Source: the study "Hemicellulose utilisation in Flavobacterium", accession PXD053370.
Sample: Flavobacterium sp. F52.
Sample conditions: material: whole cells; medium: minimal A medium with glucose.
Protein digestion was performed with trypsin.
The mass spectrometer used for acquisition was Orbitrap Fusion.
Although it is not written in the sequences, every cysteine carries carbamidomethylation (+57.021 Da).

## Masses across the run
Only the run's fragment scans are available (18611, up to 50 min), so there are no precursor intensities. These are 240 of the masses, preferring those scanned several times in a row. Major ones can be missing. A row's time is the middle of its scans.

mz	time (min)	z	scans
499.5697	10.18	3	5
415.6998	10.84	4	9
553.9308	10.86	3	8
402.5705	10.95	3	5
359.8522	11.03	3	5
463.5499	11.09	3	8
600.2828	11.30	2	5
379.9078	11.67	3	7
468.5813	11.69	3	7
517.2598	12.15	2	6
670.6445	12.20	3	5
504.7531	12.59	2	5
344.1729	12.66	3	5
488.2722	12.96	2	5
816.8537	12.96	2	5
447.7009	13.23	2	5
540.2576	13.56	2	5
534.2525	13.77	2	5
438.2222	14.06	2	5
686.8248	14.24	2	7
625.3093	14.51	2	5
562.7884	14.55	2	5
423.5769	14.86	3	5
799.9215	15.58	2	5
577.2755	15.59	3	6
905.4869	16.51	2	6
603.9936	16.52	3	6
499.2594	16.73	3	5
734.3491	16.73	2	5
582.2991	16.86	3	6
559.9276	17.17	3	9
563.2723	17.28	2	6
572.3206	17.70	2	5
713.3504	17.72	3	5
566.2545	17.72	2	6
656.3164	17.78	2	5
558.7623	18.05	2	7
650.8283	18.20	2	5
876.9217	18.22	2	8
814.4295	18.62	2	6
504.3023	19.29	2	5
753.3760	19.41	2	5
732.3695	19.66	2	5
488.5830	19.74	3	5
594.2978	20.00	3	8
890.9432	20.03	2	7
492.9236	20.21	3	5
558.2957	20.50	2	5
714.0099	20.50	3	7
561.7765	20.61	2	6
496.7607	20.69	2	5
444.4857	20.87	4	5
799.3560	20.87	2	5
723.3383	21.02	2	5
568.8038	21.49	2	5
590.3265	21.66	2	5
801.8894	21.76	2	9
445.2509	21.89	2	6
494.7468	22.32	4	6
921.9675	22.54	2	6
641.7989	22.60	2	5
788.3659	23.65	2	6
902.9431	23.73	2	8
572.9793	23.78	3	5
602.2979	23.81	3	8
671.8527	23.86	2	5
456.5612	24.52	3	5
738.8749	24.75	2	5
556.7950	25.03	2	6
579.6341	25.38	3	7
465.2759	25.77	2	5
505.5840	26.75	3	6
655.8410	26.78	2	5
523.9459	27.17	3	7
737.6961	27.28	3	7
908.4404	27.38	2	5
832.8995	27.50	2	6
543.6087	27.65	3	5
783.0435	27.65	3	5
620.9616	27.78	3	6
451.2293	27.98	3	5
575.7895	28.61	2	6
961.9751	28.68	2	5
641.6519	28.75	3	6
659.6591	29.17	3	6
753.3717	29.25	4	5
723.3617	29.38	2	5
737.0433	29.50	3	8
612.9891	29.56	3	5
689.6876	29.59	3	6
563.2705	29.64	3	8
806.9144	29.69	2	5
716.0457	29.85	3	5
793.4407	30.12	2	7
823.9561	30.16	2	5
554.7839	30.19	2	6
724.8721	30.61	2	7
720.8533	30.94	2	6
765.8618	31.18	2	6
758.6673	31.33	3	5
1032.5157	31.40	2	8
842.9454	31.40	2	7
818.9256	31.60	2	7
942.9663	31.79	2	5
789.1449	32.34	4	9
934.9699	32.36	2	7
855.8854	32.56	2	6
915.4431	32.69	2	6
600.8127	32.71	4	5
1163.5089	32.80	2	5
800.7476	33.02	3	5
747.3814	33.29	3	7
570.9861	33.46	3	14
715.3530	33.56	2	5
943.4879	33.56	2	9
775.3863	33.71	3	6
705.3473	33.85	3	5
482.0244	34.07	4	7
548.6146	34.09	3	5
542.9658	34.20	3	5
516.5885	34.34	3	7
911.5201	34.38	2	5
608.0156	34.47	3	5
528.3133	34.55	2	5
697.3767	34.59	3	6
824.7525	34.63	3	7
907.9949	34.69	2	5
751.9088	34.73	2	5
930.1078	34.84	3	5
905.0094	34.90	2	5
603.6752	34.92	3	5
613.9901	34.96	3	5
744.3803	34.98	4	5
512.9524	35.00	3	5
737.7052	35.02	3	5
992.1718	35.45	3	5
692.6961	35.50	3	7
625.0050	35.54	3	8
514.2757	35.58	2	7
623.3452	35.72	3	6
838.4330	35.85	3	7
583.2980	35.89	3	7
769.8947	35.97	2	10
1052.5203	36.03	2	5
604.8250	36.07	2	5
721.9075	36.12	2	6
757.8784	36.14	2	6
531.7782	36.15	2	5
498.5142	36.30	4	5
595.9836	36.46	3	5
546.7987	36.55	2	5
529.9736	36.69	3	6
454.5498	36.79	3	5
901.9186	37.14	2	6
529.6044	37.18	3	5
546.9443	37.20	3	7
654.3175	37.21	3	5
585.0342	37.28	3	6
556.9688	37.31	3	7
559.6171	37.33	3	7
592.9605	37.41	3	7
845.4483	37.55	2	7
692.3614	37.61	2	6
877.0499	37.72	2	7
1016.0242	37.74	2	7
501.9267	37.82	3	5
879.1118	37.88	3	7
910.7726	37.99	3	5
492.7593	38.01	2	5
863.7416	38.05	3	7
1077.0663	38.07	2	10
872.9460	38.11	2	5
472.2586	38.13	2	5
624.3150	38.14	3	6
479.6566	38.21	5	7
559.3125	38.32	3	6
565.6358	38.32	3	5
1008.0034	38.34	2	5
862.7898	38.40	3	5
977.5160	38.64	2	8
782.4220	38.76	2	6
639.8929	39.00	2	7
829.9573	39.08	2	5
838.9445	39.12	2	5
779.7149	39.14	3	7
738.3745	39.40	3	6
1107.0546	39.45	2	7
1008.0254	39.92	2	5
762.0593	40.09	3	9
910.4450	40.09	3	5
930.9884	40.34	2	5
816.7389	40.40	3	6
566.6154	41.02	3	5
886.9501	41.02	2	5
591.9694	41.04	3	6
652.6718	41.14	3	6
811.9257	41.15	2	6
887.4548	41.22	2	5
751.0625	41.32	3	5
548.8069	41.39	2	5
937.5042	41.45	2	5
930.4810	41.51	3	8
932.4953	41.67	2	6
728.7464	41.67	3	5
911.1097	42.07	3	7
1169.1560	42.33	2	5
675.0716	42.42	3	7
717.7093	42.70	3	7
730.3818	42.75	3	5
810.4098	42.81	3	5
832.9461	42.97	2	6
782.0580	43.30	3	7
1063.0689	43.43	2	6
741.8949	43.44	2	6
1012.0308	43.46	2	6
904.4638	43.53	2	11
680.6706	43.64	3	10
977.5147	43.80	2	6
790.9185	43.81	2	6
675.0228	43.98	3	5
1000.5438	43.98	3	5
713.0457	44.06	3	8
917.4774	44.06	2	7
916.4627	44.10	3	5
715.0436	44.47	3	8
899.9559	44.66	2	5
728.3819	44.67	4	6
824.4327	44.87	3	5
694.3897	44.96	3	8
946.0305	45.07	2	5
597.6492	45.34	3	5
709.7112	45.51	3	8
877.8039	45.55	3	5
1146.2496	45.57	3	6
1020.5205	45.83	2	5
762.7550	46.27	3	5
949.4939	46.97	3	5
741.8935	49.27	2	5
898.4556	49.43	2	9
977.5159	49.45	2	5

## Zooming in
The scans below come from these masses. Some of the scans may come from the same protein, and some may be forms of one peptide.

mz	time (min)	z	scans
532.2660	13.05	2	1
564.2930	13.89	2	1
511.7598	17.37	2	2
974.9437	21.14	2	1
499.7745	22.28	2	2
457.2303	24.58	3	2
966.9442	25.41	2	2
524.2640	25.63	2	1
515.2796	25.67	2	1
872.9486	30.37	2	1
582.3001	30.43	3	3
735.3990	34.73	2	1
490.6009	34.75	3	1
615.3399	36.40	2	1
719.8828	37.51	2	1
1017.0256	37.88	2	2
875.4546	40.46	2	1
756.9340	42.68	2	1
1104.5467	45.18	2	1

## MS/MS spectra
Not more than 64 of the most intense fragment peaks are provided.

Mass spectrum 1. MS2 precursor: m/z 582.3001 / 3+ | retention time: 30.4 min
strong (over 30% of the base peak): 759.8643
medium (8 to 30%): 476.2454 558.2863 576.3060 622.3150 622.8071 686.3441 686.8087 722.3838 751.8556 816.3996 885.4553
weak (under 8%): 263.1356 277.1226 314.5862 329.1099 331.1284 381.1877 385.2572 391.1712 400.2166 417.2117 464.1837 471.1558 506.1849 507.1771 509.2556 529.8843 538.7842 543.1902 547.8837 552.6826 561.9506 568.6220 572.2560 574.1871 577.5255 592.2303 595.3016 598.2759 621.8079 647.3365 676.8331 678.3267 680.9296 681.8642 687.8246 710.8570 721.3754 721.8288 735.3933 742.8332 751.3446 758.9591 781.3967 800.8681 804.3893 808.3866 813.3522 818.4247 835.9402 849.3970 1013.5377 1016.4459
Assignments:
- 476.2454: y4
- 722.3838: y6 +FV
- 885.4553: y7 +Y
- 1013.5377: y8 +K
- 621.8079: y10++ +ND
- 759.8643: y12++ +FE
- 816.3996: y13++ +I
- 558.2863: y5-NH3
- 751.3446: y12-NH3++
- 576.3060: p-H2O+++
- 506.1849: int FEND
Interpretation: IIFENDKYFVNNTK, high
Source protein: Putative cysteine ligase BshC (bshC, A0ABY0LYM4, Flavobacterium anhuiense)

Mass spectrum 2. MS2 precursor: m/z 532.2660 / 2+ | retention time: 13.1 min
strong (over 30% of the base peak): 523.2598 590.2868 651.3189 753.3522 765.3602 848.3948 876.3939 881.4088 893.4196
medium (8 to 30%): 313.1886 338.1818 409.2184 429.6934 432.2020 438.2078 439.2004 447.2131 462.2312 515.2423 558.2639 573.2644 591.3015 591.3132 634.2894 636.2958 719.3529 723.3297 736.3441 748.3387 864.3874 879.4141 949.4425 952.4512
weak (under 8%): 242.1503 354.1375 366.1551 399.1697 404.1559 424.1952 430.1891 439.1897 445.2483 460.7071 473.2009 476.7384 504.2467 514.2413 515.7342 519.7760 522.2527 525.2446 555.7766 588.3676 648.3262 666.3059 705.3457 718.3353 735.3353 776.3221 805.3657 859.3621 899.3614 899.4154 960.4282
Assignments:
- 338.1818: y2 +YR
- 409.2184: y3 +A
- 523.2598: y4 +N
- 651.3189: y5 +Q
- 765.3602: y6 +N
- 893.4196: y7 +Q
- 447.2131: y7++
- 634.2894: y5-NH3
- 748.3387: y6-NH3
- 876.3939: y7-NH3
Interpretation: GLQNQNAYR, high

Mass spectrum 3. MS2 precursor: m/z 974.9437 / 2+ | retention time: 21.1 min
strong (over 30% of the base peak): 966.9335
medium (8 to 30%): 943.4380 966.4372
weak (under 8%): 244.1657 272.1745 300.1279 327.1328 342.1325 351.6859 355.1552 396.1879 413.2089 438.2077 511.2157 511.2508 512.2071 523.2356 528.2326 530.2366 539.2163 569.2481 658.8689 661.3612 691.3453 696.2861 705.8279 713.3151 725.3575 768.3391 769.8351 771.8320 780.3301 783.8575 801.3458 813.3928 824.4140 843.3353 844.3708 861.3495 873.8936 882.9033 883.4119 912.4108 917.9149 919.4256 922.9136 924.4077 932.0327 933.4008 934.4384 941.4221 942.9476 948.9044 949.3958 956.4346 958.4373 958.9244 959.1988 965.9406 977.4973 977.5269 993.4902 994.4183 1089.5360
Assignments:
- 569.2481: y5
- 919.4256: y8 +NHV
- 1089.5360: y10 +IG
- 917.9149: y17++
- 300.1279: b3 +NAN
- 413.2089: b4 +L
- 528.2326: b5 +D
- 713.3151: b7 +NA
- 958.4373: y9-H2O
- 873.8936: y16-NH3++
- 396.1879: b4-NH3
- 511.2157: b5-NH3
- 696.2861: b7-NH3
- 843.3353: b8-NH3
- 965.9406: p-H2O++
- 966.4372: p-NH3++
- 438.2077: int NHVS
Interpretation: NANLDNAM[Oxidation]IGNHVSYDGK, fairly high

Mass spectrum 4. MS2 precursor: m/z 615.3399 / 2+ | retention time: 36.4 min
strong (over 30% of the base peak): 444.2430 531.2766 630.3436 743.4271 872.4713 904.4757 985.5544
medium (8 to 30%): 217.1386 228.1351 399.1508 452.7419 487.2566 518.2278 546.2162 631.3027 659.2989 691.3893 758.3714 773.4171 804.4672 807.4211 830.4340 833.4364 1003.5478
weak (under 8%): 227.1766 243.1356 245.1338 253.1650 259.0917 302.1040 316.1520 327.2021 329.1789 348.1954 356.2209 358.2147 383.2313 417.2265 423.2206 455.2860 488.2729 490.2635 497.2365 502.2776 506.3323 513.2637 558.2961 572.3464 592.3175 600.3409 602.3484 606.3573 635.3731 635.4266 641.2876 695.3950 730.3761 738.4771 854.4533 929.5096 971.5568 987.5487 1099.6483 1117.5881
Assignments:
- 444.2430: y4
- 531.2766: y5 +S
- 630.3436: y6 +V
- 743.4271: y7 +I
- 872.4713: y8 +E
- 985.5544: y9 +L
- 245.1338: b2 +MI
- 358.2147: b3 +L
- 487.2566: b4 +E
- 600.3409: b5 +I
- 329.1789: y3-H2O
- 513.2637: y5-H2O
- 854.4533: y8-H2O
- 217.1386: a2
- 572.3464: a5
- 227.1766: int IL
- 243.1356: int LE
- 455.2860: int LEIV
Interpretation: MILEIVSPEAK, high
Source protein: H+-transporting two-sector ATPase subunit delta/epsilon (NU08_3011, A0A444VX44, Flavobacterium anhuiense)
Probable co-eluting peptide: INVPGDEFLVK, 2+, precursor 615.84. Ions: b2 228.1351, b3 327.2021, y4 506.3323, y5 635.3731, y7 807.4211, y8 904.4757, y9 1003.5478, y10 1117.5881

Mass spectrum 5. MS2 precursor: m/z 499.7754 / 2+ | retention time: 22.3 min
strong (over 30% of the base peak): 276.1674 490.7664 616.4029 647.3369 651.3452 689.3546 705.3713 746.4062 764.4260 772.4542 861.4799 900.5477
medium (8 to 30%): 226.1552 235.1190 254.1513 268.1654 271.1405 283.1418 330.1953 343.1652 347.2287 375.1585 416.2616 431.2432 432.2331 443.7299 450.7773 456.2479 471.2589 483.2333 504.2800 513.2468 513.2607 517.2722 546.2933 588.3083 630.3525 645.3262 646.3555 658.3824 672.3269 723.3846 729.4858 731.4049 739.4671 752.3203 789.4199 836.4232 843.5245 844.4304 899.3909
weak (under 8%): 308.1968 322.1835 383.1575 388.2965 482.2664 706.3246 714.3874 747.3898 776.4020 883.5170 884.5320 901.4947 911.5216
Assignments:
- 276.1674: y2 +TR
- 504.2800: y4 +ID
- 651.3452: y5 +F
- 764.4260: y6 +L
- 861.4799: y7 +P
- 431.2432: y7++
- 235.1190: b2 +HP
- 723.3846: b6
- 746.4062: y6-H2O
- 747.3898: y6-NH3
- 330.1953: b3-H2O
- 705.3713: b6-H2O
- 490.7664: p-H2O++
Interpretation: HPLFIDTR, high

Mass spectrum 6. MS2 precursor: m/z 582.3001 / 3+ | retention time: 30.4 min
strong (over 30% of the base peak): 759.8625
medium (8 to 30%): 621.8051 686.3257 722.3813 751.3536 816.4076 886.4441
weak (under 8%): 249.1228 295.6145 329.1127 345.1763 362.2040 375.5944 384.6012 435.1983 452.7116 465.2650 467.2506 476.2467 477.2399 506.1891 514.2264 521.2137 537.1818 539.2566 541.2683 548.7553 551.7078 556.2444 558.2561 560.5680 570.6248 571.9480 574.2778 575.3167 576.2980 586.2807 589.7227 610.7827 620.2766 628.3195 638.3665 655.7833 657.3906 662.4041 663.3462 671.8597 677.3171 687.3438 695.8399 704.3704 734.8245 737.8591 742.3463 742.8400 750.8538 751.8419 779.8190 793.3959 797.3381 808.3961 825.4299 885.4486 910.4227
The same precursor as scan 1 and at about the same time. The peaks in common include scan 1's y4, y6, y7, y10++, y12++ and y13++.
Assignments:
- 362.2040: y3 +NTK
- 476.2467: y4 +N
- 575.3167: y5 +V
- 722.3813: y6 +F
- 885.4486: y7 +Y
- 621.8051: y10++ +NDK
- 686.3257: y11++ +E
- 759.8625: y12++ +F
- 816.4076: y13++ +I
- 345.1763: y3-NH3
- 704.3704: y6-H2O
- 677.3171: y11-H2O++
- 750.8538: y12-H2O++
- 751.3536: y12-NH3++
- 576.2980: p-H2O+++
- 506.1891: int FEND
Interpretation: IIFENDKYFVNNTK, high
Source protein: Putative cysteine ligase BshC (bshC, A0ABY0LYM4, Flavobacterium anhuiense)

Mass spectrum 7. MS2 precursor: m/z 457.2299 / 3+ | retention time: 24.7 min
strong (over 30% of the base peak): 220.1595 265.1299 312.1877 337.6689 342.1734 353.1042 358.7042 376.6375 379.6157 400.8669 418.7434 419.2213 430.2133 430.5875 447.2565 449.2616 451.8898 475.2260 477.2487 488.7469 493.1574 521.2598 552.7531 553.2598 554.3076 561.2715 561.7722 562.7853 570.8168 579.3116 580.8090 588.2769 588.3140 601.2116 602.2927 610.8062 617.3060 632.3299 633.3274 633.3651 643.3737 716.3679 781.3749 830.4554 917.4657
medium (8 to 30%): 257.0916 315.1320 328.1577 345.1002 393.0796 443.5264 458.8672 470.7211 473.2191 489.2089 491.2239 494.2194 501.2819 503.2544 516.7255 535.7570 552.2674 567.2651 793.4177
Assignments: -
Interpretation: unknown

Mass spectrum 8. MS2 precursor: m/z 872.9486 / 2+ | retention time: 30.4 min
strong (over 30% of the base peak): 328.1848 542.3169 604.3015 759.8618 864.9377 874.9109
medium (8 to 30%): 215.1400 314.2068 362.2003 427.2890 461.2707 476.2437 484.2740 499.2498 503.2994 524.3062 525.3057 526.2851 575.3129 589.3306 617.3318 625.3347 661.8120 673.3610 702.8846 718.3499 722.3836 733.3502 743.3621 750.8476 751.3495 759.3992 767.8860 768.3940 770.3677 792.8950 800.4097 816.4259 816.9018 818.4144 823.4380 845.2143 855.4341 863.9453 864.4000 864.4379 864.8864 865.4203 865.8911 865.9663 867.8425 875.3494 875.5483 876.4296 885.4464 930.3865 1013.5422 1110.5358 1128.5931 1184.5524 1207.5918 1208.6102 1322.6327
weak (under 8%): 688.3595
The same neutral mass as scan 1, at another charge and at about the same time. The peaks in common include that scan's y4, y6, y7, y8 and y12++.
Assignments:
- 362.2003: y3 +NTK
- 476.2437: y4 +N
- 575.3129: y5 +V
- 722.3836: y6 +F
- 885.4464: y7 +Y
- 1013.5422: y8 +K
- 759.8618: y12++
- 617.3318: b5
- 750.8476: y12-H2O++
- 751.3495: y12-NH3++
- 589.3306: a5
- 863.9453: p-H2O++
- 864.4379: p-NH3++
- 864.9377: p-NH3++ 13C
Interpretation: IIFENDKYFVNNTK, high
Source protein: Putative cysteine ligase BshC (bshC, A0ABY0LYM4, Flavobacterium anhuiense)

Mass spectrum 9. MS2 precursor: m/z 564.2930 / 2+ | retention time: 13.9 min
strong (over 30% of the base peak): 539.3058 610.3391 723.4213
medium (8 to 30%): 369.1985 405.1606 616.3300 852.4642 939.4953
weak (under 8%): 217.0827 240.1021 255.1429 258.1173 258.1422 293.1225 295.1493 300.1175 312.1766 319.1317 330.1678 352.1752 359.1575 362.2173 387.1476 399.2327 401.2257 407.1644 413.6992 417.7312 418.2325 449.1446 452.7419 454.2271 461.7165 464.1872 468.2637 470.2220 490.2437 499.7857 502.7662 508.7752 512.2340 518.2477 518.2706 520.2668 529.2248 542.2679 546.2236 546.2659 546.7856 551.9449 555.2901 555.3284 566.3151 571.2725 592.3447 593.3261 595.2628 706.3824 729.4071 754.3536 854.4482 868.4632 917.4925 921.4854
Assignments:
- 312.1766: y2 +HR
- 369.1985: y3 +G
- 468.2637: y4 +V
- 539.3058: y5 +A
- 610.3391: y6 +A
- 723.4213: y7 +I
- 362.2173: y7++
- 852.4642: y8 +E
- 939.4953: y9 +S
- 405.1606: b4
- 518.2477: b5 +I
- 295.1493: y2-NH3
- 352.1752: y3-NH3
- 417.7312: y8-H2O++
- 921.4854: y9-H2O
- 387.1476: b4-H2O
- 571.2725: b6-H2O
- 555.2901: p-H2O++
- 217.0827: int SE
Interpretation: STSEIAAVGHR, high
Source protein: Acetate kinase (ackA_1, A0AAC9CX15, Flavobacterium anhuiense)

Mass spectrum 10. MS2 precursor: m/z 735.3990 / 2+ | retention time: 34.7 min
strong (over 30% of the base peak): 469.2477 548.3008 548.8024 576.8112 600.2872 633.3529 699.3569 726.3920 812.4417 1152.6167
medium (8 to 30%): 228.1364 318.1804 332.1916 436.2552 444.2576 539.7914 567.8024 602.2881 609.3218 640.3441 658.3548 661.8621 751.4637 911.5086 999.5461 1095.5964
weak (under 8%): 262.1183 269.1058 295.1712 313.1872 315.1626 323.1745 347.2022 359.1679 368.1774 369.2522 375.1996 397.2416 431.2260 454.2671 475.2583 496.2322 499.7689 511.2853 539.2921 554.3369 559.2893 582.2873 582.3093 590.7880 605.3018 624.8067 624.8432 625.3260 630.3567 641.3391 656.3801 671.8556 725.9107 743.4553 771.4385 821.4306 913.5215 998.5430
Assignments:
- 332.1916: y3 +QGK
- 469.2477: y4 +H
- 600.2872: y5 +M
- 699.3569: y6 +V
- 812.4417: y7 +L
- 911.5086: y8 +V
- 998.5430: y9 +S
- 499.7689: y9++
- 1095.5964: y10 +P
- 548.3008: y10++
- 1152.6167: y11 +G
- 576.8112: y11++
- 633.3529: y12++ +I
- 661.8621: y13++ +G
- 318.1804: b3 +FGI
- 375.1996: b4 +G
- 559.2893: b6 +PS
- 658.3548: b7 +V
- 771.4385: b8 +L
- 315.1626: y3-NH3
- 539.2921: y10-H2O++
- 539.7914: y10-NH3++
- 567.8024: y11-H2O++
- 640.3441: b7-H2O
- 625.3260: b12-NH3++
- 630.3567: a7
- 726.3920: p-H2O++
- 269.1058: int MH
- 397.2416: int PSVL
- 496.2322: int VMHQ
- 548.8024: y10++ 13C
Interpretation: FGIGPSVLVMHQGK, high
Source protein: Transporter (NU08_0749, A0A444W2H7, Flavobacterium anhuiense)

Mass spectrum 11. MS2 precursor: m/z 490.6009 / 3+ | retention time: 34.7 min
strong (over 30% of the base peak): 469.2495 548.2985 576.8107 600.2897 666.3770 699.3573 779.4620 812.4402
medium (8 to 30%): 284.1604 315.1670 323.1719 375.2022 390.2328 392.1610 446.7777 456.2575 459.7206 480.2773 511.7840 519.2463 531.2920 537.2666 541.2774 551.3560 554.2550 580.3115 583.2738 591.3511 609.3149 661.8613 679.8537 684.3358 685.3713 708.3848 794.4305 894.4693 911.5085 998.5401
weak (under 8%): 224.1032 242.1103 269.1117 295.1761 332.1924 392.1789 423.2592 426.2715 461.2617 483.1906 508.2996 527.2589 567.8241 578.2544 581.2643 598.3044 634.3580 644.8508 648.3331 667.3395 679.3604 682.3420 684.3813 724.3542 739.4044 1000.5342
Same neutral mass as scan 10, in a different charge state and at about the same time. Shared peaks include scan 10's y5, y6, y7, y8, y9, y10++, y11++ and y13++.
Assignments:
- 332.1924: y3 +QGK
- 469.2495: y4 +H
- 600.2897: y5 +M
- 699.3573: y6 +V
- 812.4402: y7 +L
- 911.5085: y8 +V
- 456.2575: y8++
- 998.5401: y9 +S
- 548.2985: y10++ +P
- 576.8107: y11++ +G
- 661.8613: y13++ +GI
- 375.2022: b4
- 315.1670: y3-NH3
- 541.2774: b6-H2O
- 224.1032: int GPS-H2O
- 242.1103: int GPS
- 284.1604: int PSV
Interpretation: FGIGPSVLVMHQGK, high
Source protein: Transporter (NU08_0749, A0A444W2H7, Flavobacterium anhuiense)

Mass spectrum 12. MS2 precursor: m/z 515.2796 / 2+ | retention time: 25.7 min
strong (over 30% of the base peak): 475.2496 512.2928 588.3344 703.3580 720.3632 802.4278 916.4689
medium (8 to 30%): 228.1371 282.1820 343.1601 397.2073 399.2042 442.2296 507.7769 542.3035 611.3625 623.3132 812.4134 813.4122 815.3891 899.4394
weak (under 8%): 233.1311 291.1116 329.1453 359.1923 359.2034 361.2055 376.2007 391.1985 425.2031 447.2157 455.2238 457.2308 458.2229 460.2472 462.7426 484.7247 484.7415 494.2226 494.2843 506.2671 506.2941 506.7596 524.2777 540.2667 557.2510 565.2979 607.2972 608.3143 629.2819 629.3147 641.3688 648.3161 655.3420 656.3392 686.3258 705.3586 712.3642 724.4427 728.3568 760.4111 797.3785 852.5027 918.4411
Assignments:
- 361.2055: y3 +VDK
- 475.2496: y4 +N
- 588.3344: y5 +L
- 703.3580: y6 +D
- 802.4278: y7 +V
- 916.4689: y8 +N
- 228.1371: b2 +IN
- 442.2296: b4 +VD
- 458.2229: y4-NH3
- 686.3258: y6-NH3
- 899.4394: y8-NH3
- 425.2031: b4-NH3
- 506.7596: p-NH3++
- 329.1453: int NVD
- 343.1601: int DLN
Interpretation: INVDLNVDK, high

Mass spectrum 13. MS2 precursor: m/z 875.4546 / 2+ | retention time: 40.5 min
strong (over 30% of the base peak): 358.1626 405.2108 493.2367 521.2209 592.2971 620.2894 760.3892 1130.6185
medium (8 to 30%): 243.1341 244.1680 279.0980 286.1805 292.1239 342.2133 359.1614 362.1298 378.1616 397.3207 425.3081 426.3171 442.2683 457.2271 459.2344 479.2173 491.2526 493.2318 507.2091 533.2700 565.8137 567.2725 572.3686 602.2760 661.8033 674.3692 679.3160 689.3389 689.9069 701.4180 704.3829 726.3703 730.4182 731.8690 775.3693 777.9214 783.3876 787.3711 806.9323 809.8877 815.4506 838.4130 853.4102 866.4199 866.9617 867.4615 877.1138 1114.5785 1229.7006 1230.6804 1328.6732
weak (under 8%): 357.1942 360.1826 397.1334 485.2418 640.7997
Assignments:
- 572.3686: y6
- 701.4180: y7 +E
- 815.4506: y8 +N
- 1130.6185: y11 +PAF
- 565.8137: y11++
- 1229.7006: y12 +V
- 243.1341: b2 +IE
- 358.1626: b3 +D
- 521.2209: b4 +Y
- 620.2894: b5 +V
- 602.2760: b5-H2O
- 493.2318: a4
- 592.2971: a5
- 507.2091: int EDYV
Interpretation: IEDYVPAFNEGIALAK, fairly high

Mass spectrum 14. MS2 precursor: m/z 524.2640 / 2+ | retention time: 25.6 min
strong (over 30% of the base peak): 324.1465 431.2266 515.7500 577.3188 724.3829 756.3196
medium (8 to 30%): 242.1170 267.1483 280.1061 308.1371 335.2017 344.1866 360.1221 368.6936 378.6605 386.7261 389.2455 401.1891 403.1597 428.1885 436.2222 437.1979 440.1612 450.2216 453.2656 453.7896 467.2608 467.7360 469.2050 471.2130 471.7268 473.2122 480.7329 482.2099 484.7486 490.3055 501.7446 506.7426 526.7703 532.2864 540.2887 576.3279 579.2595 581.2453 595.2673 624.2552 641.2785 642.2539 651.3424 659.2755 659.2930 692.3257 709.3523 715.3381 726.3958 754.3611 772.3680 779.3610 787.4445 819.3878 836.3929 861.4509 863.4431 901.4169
Assignments:
- 389.2455: y3 +LEK
- 577.3188: y5 +ST
- 724.3829: y6 +F
- 861.4509: y7 +H
- 431.2266: y7++
- 324.1465: b2 +WH
- 471.2130: b3 +F
- 659.2930: b5 +ST
- 772.3680: b6 +L
- 901.4169: b7 +E
- 641.2785: b5-H2O
- 754.3611: b6-H2O
- 515.7500: p-NH3++
- 473.2122: int HFST
Interpretation: WHFSTLEK, high
Source protein: DNA gyrase subunit A (gyrA_2, A0AAC9GGC4, Flavobacterium anhuiense)

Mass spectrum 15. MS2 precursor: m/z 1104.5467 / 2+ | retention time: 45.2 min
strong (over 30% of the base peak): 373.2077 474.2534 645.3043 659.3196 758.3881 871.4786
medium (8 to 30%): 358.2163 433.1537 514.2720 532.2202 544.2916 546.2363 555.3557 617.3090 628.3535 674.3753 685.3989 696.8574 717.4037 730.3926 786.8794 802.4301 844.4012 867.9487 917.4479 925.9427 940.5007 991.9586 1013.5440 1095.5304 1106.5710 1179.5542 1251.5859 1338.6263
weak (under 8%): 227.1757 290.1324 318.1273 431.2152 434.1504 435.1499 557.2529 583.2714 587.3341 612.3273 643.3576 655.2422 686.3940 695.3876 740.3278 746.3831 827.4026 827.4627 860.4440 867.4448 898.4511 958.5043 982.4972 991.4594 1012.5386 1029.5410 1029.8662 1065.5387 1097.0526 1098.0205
Assignments:
- 373.2077: y3 +PEK
- 474.2534: y4 +T
- 587.3341: y5 +I
- 674.3753: y6 +S
- 802.4301: y7 +Q
- 917.4479: y8 +D
- 1179.5542: y10 +DF
- 925.9427: y16++
- 991.4594: y17++ +M
- 227.1757: b2 +II
- 358.2163: b3 +M
- 544.2916: b4 +W
- 659.3196: b5 +D
- 758.3881: b6 +V
- 871.4786: b7 +L
- 958.5043: b8 +S
- 1029.5410: b9 +A
- 940.5007: b8-H2O
- 730.3926: a6
- 1095.5304: p-H2O++
- 290.1324: int MW-CO
- 318.1273: int MW
- 433.1537: int MWD
- 532.2202: int MWDV
- 546.2363: int IMWD
- 991.9586: y17++ 13C
Interpretation: IIMWDVLSADFDQSITPEK, high

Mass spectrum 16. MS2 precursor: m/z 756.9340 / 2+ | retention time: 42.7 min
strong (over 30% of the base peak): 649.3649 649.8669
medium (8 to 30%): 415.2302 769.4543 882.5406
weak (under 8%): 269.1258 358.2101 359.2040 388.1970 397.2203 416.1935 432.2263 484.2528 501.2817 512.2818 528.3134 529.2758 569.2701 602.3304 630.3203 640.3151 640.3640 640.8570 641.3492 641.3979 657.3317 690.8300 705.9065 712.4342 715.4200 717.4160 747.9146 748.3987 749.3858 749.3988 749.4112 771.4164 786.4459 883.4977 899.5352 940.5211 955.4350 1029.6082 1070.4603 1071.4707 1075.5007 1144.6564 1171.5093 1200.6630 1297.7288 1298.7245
Assignments:
- 358.2101: y4
- 415.2302: y5 +G
- 528.3134: y6 +I
- 641.3979: y7 +L
- 712.4342: y8 +A
- 769.4543: y9 +G
- 882.5406: y10 +I
- 1029.6082: y11 +F
- 1200.6630: y13 +GN
- 1297.7288: y14 +P
- 649.3649: y14++
- 705.9065: y15++ +I
- 630.3203: b6
- 640.8570: y14-NH3++
- 747.9146: p-NH3++
- 269.1258: int PGN
- 416.1935: int PGNF
- 529.2758: int PGNFI
- 649.8669: y14++ 13C
- 1298.7245: y14 13C
Interpretation: TIPGNFIGALIGPGGK with an M+1 precursor, fairly high
Source protein: Polyribonucleotide nucleotidyltransferase (pnp, A0AAC9CYT4, Flavobacterium anhuiense)
Probable co-eluting peptide: STFDYLALGIPMGK, 2+, precursor 756.89. Ions: y4 432.2263, y6 602.3304, y7 715.4200, y9 899.5352

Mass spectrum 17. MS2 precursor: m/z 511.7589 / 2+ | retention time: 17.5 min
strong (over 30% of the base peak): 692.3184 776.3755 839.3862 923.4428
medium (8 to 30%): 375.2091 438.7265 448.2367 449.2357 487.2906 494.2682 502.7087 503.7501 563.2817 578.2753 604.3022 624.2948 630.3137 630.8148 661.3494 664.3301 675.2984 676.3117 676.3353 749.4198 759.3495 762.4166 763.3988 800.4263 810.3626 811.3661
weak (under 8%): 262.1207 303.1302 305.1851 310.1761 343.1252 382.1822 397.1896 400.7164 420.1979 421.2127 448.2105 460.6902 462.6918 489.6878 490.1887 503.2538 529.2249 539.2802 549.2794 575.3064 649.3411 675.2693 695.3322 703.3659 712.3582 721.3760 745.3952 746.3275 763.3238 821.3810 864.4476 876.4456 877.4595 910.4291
Assignments:
- 448.2367: y4
- 661.3494: y6 +NV
- 776.3755: y7 +D
- 923.4428: y8 +F
- 759.3495: y7-NH3
- 503.2538: p-NH3++
Interpretation: VFDNVEATK, high
Source protein: DNA gyrase subunit A (gyrA_2, A0AAC9GGC4, Flavobacterium anhuiense)
Probable co-eluting peptide: TGTVTMDVAK, 2+, precursor 511.76. Ions: y5 563.2817, y6 664.3301, y7 763.3988, y8 864.4476

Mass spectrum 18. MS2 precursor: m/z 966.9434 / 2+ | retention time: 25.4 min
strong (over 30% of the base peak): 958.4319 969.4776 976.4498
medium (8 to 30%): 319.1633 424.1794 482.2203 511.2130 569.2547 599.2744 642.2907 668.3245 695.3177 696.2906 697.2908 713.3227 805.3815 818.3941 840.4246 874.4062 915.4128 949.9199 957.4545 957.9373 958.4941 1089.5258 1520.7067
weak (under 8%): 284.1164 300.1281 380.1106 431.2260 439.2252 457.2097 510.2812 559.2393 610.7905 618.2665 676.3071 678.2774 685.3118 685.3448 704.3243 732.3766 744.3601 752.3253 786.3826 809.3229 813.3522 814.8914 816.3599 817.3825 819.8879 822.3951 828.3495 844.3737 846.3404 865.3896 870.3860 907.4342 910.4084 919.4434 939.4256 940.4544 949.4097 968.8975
Against scan 3, the neutral mass is about 16.00 Da lighter. The peaks in common include scan 3's b3, b7, y5, y8 and y10.
Assignments:
- 319.1633: y3 +DGK
- 482.2203: y4 +Y
- 569.2547: y5 +S
- 668.3245: y6 +V
- 805.3815: y7 +H
- 919.4434: y8 +N
- 976.4498: y9 +G
- 1089.5258: y10 +I
- 610.7905: y11++ +M
- 1520.7067: y14 +DNA
- 817.3825: y15++ +L
- 874.4062: y16++ +N
- 300.1281: b3 +NAN
- 642.2907: b6 +LDN
- 713.3227: b7 +A
- 844.3737: b8 +M
- 957.4545: b9 +I
- 865.3896: b16++
- 752.3253: y14-NH3++
- 511.2130: b5-NH3
- 695.3177: b7-H2O
- 696.2906: b7-NH3
- 939.4256: b9-H2O
- 957.9373: p-H2O++
- 958.4319: p-NH3++
Interpretation: NANLDNAMIGNHVSYDGK, high

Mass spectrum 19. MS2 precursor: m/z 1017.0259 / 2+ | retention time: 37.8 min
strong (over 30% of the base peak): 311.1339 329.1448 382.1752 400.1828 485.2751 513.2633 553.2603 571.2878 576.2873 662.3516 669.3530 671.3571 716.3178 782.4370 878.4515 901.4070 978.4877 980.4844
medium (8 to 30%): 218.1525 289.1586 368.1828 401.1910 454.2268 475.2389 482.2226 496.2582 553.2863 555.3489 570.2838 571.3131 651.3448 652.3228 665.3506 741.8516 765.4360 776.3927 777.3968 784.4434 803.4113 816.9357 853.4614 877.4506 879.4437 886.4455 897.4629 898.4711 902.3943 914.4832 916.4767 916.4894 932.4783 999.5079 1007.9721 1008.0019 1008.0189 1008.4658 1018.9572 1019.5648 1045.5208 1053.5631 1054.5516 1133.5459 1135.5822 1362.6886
Assignments: -
Interpretation: unassigned
Seems to contain ions of: EAQALGVLDGVTTNPSLM[Oxidation]AK, 2+, precursor 1016.02. Ions: b3 329.1448, b4 400.1828, b5 513.2633, y6 662.3516, b7 669.3530, y7 776.3927, b8 782.4370, y8 877.4506, b9 897.4629, y9 978.4877, b11 1053.5631, y13 1362.6886

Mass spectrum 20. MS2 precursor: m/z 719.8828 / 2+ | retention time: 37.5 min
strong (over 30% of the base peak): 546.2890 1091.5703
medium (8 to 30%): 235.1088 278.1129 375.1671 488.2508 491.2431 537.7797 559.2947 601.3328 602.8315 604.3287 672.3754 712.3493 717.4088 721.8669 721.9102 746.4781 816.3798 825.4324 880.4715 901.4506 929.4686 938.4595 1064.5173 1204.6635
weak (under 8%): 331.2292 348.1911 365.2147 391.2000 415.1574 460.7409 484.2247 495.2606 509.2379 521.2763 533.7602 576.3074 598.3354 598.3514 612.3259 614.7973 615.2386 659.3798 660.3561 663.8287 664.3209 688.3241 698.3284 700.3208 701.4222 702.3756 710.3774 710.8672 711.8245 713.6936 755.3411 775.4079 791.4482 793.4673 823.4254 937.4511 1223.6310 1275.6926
Assignments:
- 491.2431: y4
- 604.3287: y5 +L
- 717.4088: y6 +L
- 880.4715: y7 +Y
- 1091.5703: y9 +PN
- 546.2890: y9++
- 1204.6635: y10 +I
- 602.8315: y10++
- 1275.6926: y11 +A
- 235.1088: b2 +YA
- 348.1911: b3 +I
- 559.2947: b5 +PN
- 537.7797: y9-NH3++
- 710.8672: p-H2O++
- 278.1129: int NY
- 375.1671: int PNY
- 391.2000: int NYL
- 488.2508: int IPNY
- 601.3328: int PNYLL
- 702.3756: int PNYLLT
Interpretation: YAIPNYLLTENK, high
Source protein: Acetate kinase (ackA_1, A0AAC9CX15, Flavobacterium anhuiense)

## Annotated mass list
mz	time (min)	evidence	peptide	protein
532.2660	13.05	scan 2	GLQNQNAYR	-
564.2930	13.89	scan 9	STSEIAAVGHR	Acetate kinase (A0AAC9CX15)
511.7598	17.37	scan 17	VFDNVEATK	DNA gyrase subunit A (A0AAC9GGC4)
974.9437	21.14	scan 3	NANLDNAM[Oxidation]IGNHVSYDGK	-
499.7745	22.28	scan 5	HPLFIDTR	-
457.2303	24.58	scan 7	unknown	-
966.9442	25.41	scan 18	NANLDNAMIGNHVSYDGK	-
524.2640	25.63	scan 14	WHFSTLEK	DNA gyrase subunit A (A0AAC9GGC4)
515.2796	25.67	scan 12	INVDLNVDK	-
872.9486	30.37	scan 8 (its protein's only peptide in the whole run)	IIFENDKYFVNNTK	bshC (rests on one peptide)
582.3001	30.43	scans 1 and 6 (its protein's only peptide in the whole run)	IIFENDKYFVNNTK	bshC (rests on one peptide)
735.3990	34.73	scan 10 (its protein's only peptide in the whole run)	FGIGPSVLVMHQGK	Transporter (A0A444W2H7) (rests on one peptide)
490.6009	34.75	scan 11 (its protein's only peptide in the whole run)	FGIGPSVLVMHQGK	Transporter (A0A444W2H7) (rests on one peptide)
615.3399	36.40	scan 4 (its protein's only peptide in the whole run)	MILEIVSPEAK	H+-transporting two-sector ATPase subunit delta/epsilon (A0A444VX44) (rests on one peptide)
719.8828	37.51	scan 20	YAIPNYLLTENK	Acetate kinase (A0AAC9CX15)
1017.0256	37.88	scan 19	unknown	-
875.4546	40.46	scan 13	IEDYVPAFNEGIALAK	-
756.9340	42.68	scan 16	TIPGNFIGALIGPGGK with an M+1 precursor	pnp
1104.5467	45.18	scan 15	IIMWDVLSADFDQSITPEK	-

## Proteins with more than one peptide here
- Scans 9 and 20: 2 peptides of Acetate kinase (ackA_1, A0AAC9CX15, Flavobacterium anhuiense). These scans cover residues 80-90 and 161-172 of its 394 residues.
- Scans 14 and 17: 2 peptides of DNA gyrase subunit A (gyrA_2, A0AAC9GGC4, Flavobacterium anhuiense). These scans cover residues 397-404 and 515-523 of its 904 residues.